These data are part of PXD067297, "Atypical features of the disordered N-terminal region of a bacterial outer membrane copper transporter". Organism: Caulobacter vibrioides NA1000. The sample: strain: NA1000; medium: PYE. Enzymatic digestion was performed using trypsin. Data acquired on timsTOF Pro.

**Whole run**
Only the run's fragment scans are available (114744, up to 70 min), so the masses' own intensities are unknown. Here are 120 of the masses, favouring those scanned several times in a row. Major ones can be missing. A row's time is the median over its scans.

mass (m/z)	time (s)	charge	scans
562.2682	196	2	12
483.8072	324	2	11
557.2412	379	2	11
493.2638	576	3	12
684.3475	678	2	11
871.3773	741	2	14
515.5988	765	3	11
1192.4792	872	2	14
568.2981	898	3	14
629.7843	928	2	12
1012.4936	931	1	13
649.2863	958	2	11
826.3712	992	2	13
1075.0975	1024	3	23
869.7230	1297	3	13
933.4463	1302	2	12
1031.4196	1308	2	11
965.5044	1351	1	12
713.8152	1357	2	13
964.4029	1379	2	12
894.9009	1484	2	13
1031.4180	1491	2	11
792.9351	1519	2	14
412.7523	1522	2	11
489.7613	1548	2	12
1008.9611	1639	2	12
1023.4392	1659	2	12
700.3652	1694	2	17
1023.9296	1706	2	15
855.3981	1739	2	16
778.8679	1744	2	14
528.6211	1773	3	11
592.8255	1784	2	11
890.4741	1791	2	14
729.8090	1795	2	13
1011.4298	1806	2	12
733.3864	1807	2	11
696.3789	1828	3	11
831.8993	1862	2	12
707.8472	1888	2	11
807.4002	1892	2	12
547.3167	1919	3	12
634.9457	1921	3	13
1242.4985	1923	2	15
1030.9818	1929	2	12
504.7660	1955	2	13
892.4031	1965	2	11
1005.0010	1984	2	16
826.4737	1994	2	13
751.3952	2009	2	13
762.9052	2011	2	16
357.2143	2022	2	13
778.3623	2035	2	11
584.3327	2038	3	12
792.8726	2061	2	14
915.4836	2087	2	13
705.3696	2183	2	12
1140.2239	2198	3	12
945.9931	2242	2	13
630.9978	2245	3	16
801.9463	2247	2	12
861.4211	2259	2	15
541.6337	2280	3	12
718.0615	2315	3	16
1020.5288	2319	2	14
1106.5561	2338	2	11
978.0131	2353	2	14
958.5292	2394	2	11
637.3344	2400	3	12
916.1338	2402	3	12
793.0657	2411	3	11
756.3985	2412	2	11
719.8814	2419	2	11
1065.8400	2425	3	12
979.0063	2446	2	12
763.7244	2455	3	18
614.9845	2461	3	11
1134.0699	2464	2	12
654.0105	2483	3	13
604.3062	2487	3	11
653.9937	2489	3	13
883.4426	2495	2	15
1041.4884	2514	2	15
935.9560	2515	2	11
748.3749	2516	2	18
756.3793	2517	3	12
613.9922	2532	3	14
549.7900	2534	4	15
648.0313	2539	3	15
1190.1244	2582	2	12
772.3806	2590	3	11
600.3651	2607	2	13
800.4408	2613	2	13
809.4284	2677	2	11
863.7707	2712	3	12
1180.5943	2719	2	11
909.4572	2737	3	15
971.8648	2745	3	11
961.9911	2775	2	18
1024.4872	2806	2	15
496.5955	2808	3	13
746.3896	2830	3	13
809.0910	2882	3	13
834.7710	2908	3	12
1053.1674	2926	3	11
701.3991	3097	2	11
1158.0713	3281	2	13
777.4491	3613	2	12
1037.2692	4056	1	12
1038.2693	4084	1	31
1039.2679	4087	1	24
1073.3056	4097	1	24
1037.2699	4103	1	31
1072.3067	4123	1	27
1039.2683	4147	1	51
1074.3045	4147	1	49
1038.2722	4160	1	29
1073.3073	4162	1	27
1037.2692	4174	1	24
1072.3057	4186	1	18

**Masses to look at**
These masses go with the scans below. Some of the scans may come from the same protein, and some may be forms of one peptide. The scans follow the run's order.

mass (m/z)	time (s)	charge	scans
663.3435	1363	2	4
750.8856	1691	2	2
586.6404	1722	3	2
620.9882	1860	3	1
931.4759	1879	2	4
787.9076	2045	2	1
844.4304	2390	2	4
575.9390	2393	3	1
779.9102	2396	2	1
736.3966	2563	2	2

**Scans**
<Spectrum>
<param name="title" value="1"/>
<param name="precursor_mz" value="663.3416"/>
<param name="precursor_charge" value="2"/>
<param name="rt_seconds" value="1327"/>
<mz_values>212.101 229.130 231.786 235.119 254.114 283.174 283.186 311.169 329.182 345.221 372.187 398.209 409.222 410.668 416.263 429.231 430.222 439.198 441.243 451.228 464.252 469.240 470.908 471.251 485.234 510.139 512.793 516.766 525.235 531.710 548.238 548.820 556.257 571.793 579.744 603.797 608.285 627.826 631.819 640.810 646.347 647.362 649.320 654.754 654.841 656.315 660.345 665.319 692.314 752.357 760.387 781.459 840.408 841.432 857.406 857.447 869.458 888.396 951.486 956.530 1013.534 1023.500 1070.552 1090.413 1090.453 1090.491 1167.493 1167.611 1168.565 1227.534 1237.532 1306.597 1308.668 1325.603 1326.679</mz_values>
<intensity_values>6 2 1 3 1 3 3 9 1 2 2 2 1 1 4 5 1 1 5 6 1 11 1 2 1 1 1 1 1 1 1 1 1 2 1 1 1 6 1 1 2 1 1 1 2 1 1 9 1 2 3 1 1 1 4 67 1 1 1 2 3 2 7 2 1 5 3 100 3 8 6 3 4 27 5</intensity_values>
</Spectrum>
Peptide matches:
#1 ASPGGVPNTEAIGR [confident, 99%]
Assignments:
1167.611  y(12)
857.447  y(8)
469.240  b(6)
311.169  internal-VPN
1070.552  y(11)
627.826  y(13)^2
212.101  internal-PN
451.228  b(6)-H2O
441.243  a(6)
429.231  y(8)^2
416.263  y(4)
760.387  y(7)
1013.534  y(10)
654.841  precursor-NH3^2
372.187  y(7)-NH3^2
646.347  y(6)
345.221  y(3)
956.530  y(9)
840.408  y(8)-NH3

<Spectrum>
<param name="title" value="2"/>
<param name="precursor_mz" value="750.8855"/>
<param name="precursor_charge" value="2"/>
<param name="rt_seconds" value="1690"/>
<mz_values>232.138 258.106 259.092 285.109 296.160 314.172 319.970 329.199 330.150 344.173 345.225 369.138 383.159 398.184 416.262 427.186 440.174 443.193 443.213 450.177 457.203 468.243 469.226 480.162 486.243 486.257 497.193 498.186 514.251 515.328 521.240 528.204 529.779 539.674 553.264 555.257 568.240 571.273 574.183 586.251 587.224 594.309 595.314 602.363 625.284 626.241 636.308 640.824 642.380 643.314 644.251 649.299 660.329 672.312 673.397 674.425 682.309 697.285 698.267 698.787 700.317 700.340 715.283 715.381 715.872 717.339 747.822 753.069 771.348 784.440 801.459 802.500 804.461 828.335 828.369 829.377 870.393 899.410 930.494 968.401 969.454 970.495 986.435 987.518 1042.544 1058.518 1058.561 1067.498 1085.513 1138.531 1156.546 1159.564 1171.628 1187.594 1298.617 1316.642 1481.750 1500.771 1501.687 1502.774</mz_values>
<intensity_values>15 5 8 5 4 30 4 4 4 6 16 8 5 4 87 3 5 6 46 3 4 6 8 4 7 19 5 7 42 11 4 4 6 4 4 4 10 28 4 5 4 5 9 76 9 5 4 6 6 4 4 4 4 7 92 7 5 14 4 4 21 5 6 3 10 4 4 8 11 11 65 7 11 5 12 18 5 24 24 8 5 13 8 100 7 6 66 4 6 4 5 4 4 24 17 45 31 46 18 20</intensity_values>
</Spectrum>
Peptide matches:
#1 ALEEAGEQASVALGR [confident, 99%]
Assignments:
987.518  y(10)
673.397  y(7)
416.262  y(4)
602.363  y(6)
1058.561  y(11)
801.459  y(8)
443.213  b(4)
1500.771  precursor
1316.642  y(13)
514.251  b(5)
314.172  b(3)
571.273  b(6)
1187.594  y(12)
899.410  b(9)
930.494  y(9)
700.317  b(7)
486.257  a(5)
1298.617  y(13)-H2O
345.225  y(3)
232.138  y(2)
970.495  y(10)-NH3
828.369  b(8)
515.328  y(5)
784.440  y(8)-NH3
259.092  internal-EE
986.435  b(10)
529.779  y(11)^2
1085.513  b(11)
594.309  y(12)^2
682.309  b(7)-H2O
258.106  internal-EQ
1156.546  b(12)
1138.531  b(12)-H2O
1067.498  b(11)-H2O
553.264  b(6)-H2O
296.160  b(3)-H2O

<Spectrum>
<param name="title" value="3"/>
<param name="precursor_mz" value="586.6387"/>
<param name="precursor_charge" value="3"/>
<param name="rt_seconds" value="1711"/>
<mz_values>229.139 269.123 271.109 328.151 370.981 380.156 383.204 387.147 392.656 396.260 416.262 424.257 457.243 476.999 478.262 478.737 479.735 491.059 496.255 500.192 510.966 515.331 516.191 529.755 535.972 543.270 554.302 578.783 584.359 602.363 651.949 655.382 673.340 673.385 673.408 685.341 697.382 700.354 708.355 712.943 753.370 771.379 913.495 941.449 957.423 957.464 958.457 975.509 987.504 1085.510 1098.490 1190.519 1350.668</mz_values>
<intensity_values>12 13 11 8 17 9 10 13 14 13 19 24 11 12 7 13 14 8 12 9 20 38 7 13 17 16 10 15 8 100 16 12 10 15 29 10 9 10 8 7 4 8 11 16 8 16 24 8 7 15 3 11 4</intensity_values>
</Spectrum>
Relative to scan 2, this peptide measures about 257.14 Da heavier. Shared peaks include that scan's y(4), y(5), y(6), y(7) and y(10). Shifted by that mass: that scan's b(4) to 700.354 (b(6) here), b(5) to 771.379 (b(7) here), b(7) to 957.464 (b(9) here), b(8) to 1085.510 (b(10) here).
Peptide matches:
#1 EKALEEAGEQASVALGR [fairly confident, 90%]
Assignments:
602.363  y(6)
515.331  y(5)
673.408  y(7)
424.257  b(4)-H2O
416.262  y(4)
957.464  b(9)
578.783  b(11)^2
1085.510  b(10)
655.382  y(7)-H2O
457.243  y(9)-NH3^2
700.354  b(6)
584.359  y(6)-H2O
771.379  b(7)
987.504  y(10)
753.370  b(7)-H2O

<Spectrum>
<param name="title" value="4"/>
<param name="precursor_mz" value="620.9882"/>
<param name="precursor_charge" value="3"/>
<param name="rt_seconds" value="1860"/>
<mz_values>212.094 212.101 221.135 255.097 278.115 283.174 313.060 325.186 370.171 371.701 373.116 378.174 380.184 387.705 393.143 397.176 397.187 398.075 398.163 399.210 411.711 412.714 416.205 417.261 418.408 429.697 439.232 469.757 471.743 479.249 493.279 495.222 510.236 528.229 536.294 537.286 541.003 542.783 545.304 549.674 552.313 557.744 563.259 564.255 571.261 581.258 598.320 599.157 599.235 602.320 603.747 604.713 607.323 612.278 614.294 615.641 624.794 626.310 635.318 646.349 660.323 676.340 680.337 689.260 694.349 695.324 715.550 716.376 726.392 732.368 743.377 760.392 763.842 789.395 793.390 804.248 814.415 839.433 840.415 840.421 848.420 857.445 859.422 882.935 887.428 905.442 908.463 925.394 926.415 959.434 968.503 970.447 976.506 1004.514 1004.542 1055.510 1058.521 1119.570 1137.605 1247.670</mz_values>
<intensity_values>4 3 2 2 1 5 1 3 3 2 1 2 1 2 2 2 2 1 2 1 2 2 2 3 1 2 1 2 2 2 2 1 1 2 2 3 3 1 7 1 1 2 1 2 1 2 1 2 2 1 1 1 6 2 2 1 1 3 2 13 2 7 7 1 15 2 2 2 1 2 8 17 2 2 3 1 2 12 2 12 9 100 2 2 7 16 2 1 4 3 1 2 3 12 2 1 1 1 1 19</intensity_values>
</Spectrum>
Relative to scan 1, this peptide measures about 535.27 Da heavier. The peaks in common include that scan's y(6), y(7) and y(8). Moved by the same mass: that scan's b(6) to 1004.514 (b(11) here).
Peptide matches:
#1 NPLPNASPGGVPNTEAIGR [confident, 98%]
Assignments:
857.445  y(8)
760.392  y(7)
905.442  b(10)
694.349  b(7)
646.349  y(6)
840.421  y(8)-NH3
1004.514  b(11)
839.433  y(8)-H2O
848.420  b(9)
887.428  b(10)-H2O
545.304  y(5)
676.340  b(7)-H2O
607.323  b(6)
325.186  b(3)
626.310  internal-PNTEAI
370.171  internal-PNAS
212.101  b(2)
493.279  internal-PLPNA
469.757  y(9)-H2O^2

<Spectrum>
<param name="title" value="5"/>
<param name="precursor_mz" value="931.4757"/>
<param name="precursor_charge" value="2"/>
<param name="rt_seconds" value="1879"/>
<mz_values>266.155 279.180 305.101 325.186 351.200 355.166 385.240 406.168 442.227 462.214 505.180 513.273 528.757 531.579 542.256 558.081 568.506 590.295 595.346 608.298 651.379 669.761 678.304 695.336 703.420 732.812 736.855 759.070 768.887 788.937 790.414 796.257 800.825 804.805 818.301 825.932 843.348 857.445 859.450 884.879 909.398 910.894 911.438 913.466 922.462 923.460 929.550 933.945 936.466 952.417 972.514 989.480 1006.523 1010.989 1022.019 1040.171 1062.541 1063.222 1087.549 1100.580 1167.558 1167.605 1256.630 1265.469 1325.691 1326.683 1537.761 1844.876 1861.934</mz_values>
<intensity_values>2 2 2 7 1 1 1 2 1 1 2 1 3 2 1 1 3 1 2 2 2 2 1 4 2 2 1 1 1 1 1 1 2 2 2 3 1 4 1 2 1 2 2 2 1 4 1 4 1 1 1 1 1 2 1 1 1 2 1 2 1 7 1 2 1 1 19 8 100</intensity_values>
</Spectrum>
Against scan 4, the neutral mass is about 0.99 Da heavier. Recurring here: that scan's b(3) and y(8). Moved by the same mass: that scan's b(7) to 695.336.
Peptide matches:
#1 NPLPN(+0.98)ASPGGVPNTEAIGR [leaning, 75%]
#2 something else [doubtful, 25%]
Assignments:
1861.934  precursor
1537.761  y(16)
325.186  b(3)
1167.605  y(12)
695.336  b(7)
857.445  y(8)
825.932  y(17)^2
608.298  b(6)
678.304  b(7)-NH3
1325.691  y(14)
1326.683  y(14) iso1
590.295  b(6)-H2O
922.462  precursor-H2O^2

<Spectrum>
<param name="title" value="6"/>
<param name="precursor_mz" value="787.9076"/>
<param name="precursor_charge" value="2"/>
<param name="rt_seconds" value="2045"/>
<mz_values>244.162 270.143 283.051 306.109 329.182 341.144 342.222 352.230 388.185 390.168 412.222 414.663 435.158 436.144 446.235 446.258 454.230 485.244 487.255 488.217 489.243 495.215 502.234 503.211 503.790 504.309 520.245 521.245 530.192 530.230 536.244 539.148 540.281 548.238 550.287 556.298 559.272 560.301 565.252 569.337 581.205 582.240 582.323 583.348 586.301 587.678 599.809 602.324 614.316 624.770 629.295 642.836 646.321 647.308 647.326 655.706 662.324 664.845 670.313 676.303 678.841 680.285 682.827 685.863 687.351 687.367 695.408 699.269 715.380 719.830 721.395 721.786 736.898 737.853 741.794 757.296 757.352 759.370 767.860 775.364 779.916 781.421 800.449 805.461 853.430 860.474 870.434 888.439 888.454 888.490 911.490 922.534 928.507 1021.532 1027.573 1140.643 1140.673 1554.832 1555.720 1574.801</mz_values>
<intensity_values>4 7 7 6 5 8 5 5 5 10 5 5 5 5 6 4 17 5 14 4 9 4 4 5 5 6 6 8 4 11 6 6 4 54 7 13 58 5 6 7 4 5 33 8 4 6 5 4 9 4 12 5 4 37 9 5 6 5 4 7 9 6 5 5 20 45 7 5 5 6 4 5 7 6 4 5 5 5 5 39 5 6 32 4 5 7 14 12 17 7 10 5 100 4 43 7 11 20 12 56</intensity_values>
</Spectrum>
Peptide matches:
#1 TGM(+15.99)ELVQIKPGEGIS [confident, 99%]
Assignments:
928.507  y(9)
559.272  y(6)
1574.801  precursor
548.238  b(5)
687.367  y(7)
1027.573  y(10)
775.364  b(7)
647.308  b(6)
800.449  y(8)
454.230  internal-PGEGI
888.454  b(8)
870.434  b(8)-H2O
629.295  b(6)-H2O
1140.673  y(11)
530.230  b(5)-H2O
390.168  internal-M(+15.99)EL
911.490  y(9)-NH3
678.841  b(13)^2
341.144  internal-PGEG
306.109  b(3)
520.245  a(5)
435.158  b(4)
757.352  b(7)-H2O

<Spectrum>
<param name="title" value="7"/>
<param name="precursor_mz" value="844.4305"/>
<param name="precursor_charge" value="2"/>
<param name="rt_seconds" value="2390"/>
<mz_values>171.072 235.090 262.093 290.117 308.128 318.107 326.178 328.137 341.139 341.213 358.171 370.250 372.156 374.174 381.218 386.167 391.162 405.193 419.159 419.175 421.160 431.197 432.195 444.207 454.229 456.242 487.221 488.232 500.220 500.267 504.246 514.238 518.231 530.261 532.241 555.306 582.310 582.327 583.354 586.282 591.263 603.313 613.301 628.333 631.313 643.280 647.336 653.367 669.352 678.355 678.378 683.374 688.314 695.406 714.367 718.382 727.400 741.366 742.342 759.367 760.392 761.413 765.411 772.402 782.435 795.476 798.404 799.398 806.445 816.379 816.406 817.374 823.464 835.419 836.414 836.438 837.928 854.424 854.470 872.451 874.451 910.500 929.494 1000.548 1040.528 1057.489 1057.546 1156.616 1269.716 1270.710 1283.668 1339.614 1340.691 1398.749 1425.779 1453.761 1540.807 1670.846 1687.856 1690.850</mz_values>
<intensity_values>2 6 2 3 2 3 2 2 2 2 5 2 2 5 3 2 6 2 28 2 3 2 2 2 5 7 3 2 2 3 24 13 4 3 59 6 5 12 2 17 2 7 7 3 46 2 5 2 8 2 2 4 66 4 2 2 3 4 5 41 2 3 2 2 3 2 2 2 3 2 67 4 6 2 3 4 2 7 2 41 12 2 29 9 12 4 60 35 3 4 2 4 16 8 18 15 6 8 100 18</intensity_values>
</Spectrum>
Peptide matches:
#1 TGMELVQIKPGEGISE [confident, 99%]
Assignments:
1687.856  precursor
816.406  y(8)
688.314  y(7)
1057.546  y(10)
532.241  b(5)
631.313  b(6)
759.367  b(7)
872.451  b(8)
1156.616  y(11)
929.494  y(9)
419.159  b(4)
504.246  a(5)
1425.779  a(14)
1340.691  b(13)
1453.761  b(14)
514.238  b(5)-H2O
1040.528  y(10)-NH3
1000.548  b(9)
1398.749  y(13)
603.313  a(6)
456.242  y(9)-H2O^2
613.301  b(6)-H2O
235.090  y(2)
391.162  a(4)
1540.807  b(15)
374.174  internal-MEL
454.229  internal-PGEGI
742.342  b(7)-NH3
741.366  b(7)-H2O
1270.710  y(12) iso1
727.400  b(14)^2
1269.716  y(12)
290.117  b(3)
591.263  y(6)
765.411  y(14)^2
799.398  y(8)-NH3
798.404  y(8)-H2O
431.197  internal-GMEL
405.193  y(4)
835.419  precursor-H2O^2
1283.668  b(12)
718.382  b(14)-H2O^2

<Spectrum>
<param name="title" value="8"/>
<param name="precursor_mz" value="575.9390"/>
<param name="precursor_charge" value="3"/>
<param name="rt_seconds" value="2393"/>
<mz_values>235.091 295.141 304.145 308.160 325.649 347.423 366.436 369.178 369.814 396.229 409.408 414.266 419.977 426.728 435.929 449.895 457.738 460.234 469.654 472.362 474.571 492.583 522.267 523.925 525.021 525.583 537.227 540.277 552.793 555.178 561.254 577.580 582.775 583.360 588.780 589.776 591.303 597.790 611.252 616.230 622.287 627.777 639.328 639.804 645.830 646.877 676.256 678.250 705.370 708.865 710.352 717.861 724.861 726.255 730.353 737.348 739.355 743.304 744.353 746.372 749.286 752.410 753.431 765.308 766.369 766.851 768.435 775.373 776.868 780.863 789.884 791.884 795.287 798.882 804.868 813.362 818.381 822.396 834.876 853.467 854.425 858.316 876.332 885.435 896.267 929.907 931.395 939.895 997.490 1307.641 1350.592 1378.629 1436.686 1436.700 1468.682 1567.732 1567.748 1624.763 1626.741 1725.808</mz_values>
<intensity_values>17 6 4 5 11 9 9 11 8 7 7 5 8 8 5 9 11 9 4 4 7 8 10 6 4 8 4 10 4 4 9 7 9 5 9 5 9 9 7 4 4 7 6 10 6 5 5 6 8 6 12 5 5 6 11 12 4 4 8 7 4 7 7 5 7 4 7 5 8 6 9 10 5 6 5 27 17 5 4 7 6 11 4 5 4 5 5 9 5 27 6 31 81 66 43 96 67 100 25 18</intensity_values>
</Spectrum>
Relative to scan 7, this peptide measures about 37.95 Da heavier. Recurring here: scan 7's y(2). Shifted by that mass, divided by the ion's charge: that scan's b(13) to 1378.629, b(14)^2 to 746.372, y(7) to 726.255, y(12) to 1307.641, y(13) to 1436.700.
Peptide matches:
#1 TGMELVQIKPGEGISE with a calcium ion in place of two protons (+37.947 Da); the site is not settled [fairly confident, 90%]
Assignments:
1624.763  y(15)
1567.732  y(14)
1436.700  y(13)
1378.629  b(13)
1307.641  y(12)
1725.808  precursor
235.091  y(2)
737.348  b(14)-H2O^2
789.884  b(15)^2
588.780  y(11)-H2O^2
597.790  y(11)^2
746.372  b(14)^2
780.863  b(15)-H2O^2
726.255  y(7)
775.373  y(14)-H2O^2

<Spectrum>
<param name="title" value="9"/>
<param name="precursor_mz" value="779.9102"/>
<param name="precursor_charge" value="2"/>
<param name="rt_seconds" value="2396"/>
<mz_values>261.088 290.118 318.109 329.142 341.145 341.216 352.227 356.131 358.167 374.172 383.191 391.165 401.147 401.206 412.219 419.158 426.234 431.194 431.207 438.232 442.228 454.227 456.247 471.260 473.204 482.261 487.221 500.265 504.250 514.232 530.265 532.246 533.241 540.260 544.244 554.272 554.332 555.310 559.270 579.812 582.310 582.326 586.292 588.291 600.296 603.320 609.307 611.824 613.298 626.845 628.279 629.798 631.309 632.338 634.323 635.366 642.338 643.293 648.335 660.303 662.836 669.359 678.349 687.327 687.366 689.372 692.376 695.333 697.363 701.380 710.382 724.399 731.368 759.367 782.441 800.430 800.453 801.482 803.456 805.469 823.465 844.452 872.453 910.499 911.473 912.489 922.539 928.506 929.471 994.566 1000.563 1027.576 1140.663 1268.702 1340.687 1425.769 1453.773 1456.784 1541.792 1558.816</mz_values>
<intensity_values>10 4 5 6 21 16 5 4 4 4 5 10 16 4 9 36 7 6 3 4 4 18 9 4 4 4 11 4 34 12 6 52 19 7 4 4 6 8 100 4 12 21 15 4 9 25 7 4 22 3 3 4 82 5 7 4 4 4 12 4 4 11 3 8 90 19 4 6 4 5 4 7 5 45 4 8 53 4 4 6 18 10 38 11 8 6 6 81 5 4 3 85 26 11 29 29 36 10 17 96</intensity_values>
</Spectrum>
Compared with scan 6, this peptide measures about 15.99 Da lighter. Recurring here: scan 6's y(6), y(7), y(8), y(9), y(10) and y(11). Moved by the same mass: that scan's b(3) to 290.118, b(4) to 419.158, b(5) to 532.246, b(6) to 631.309, b(7) to 759.367.
Peptide matches:
#1 TGMELVQIKPGEGIS [confident, 99%]
Assignments:
559.270  y(6)
1558.816  precursor
687.366  y(7)
1027.576  y(10)
631.309  b(6)
928.506  y(9)
800.453  y(8)
532.246  b(5)
759.367  b(7)
872.453  b(8)
419.158  b(4)
1453.773  b(14)
504.250  a(5)
1340.687  b(13)
1425.769  a(14)
1140.663  y(11)
603.320  a(6)
613.298  b(6)-H2O
341.145  internal-PGEG
454.227  internal-PGEGI
401.147  b(4)-H2O
341.216  internal-LVQ
514.232  b(5)-H2O
910.499  y(9)-H2O
669.359  y(7)-H2O
391.165  a(4)
261.088  internal-ME
412.219  internal-KPGE
456.247  y(9)-NH3^2
911.473  y(9)-NH3
431.194  internal-GMEL
692.376  y(13)-NH3^2
635.366  y(12)^2
374.172  internal-MEL
290.118  b(3)
782.441  y(8)-H2O
642.338  b(12)^2
626.845  y(12)-NH3^2
1000.563  b(9)

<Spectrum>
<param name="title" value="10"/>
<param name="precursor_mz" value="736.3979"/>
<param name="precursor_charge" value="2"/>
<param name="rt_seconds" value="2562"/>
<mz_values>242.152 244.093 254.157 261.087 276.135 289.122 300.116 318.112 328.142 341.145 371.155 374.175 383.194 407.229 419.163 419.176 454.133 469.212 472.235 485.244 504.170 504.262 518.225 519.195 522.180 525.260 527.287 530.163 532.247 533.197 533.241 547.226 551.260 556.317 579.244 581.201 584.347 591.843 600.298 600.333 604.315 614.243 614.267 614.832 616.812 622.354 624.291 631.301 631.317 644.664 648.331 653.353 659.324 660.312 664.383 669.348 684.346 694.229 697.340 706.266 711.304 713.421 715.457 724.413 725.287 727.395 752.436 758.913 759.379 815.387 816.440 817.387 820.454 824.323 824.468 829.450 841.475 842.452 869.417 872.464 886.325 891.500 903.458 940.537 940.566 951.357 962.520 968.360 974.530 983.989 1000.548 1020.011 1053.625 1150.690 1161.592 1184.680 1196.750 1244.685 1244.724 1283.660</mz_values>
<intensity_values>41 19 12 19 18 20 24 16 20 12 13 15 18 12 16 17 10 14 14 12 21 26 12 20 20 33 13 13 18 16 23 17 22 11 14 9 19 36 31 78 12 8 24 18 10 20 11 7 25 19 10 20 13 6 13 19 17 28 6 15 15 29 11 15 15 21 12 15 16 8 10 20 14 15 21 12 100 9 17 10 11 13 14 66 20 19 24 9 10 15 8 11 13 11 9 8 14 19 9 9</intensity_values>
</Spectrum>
Compared with scan 9, the neutral mass is about 87.02 Da lighter. Shared peaks include that scan's b(4), b(5), b(6), b(7), b(8) and b(9). Moved by the same mass: that scan's y(6) to 472.235 (y(5) here), y(7) to 600.333 (y(6) here), y(8) to 713.421 (y(7) here), y(9) to 841.475 (y(8) here), y(10) to 940.537 (y(9) here).
Peptide matches:
#1 TGMELVQIKPGEGI [confident, 99%]
Assignments:
841.475  y(8)
600.333  y(6)
940.537  y(9)
591.843  y(11)^2
713.421  y(7)
631.317  b(6)
824.468  y(8)-NH3
727.395  precursor-H2O^2
244.093  internal-GEG
532.247  b(5)
759.379  b(7)
318.112  internal-GME
419.163  b(4)
374.175  internal-MEL
472.235  y(5)
1053.625  y(10)
341.145  internal-PGEG
872.464  b(8)
1283.660  b(12)
1000.548  b(9)

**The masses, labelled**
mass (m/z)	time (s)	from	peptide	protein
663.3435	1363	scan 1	ASPGGVPNTEAIGR	nuoJ
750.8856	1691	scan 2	ALEEAGEQASVALGR	Uncharacterized protein (A0A0H3CD23)
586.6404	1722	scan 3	EKALEEAGEQASVALGR	Uncharacterized protein (A0A0H3CD23)
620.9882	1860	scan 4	NPLPNASPGGVPNTEAIGR	nuoJ
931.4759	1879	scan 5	NPLPN(+0.98)ASPGGVPNTEAIGR (uncertain)	nuoJ, if the peptide is right
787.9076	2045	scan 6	TGM(+15.99)ELVQIKPGEGIS	nuoJ
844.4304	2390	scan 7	TGMELVQIKPGEGISE	nuoJ
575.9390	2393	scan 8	TGMELVQIKPGEGISE with a calcium ion in place of two protons (+37.947 Da) (unlocalised)	nuoJ
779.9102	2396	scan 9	TGMELVQIKPGEGIS	nuoJ
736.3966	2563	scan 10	TGMELVQIKPGEGI	nuoJ

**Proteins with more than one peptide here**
- Scans 1, 4, 6, 7, 8, 9 and 10: 5 peptides of NADH-quinone oxidoreductase subunit J (nuoJ, A0A0H3C9B2). These scans cover residues 122-140 and 190-205 of its 205 residues. Scan 5 may belong here too.
- Scans 2 and 3: 2 peptides of Uncharacterized protein (CCNA_03357, A0A0H3CD23). These scans cover residues 77-93 of its 127 residues.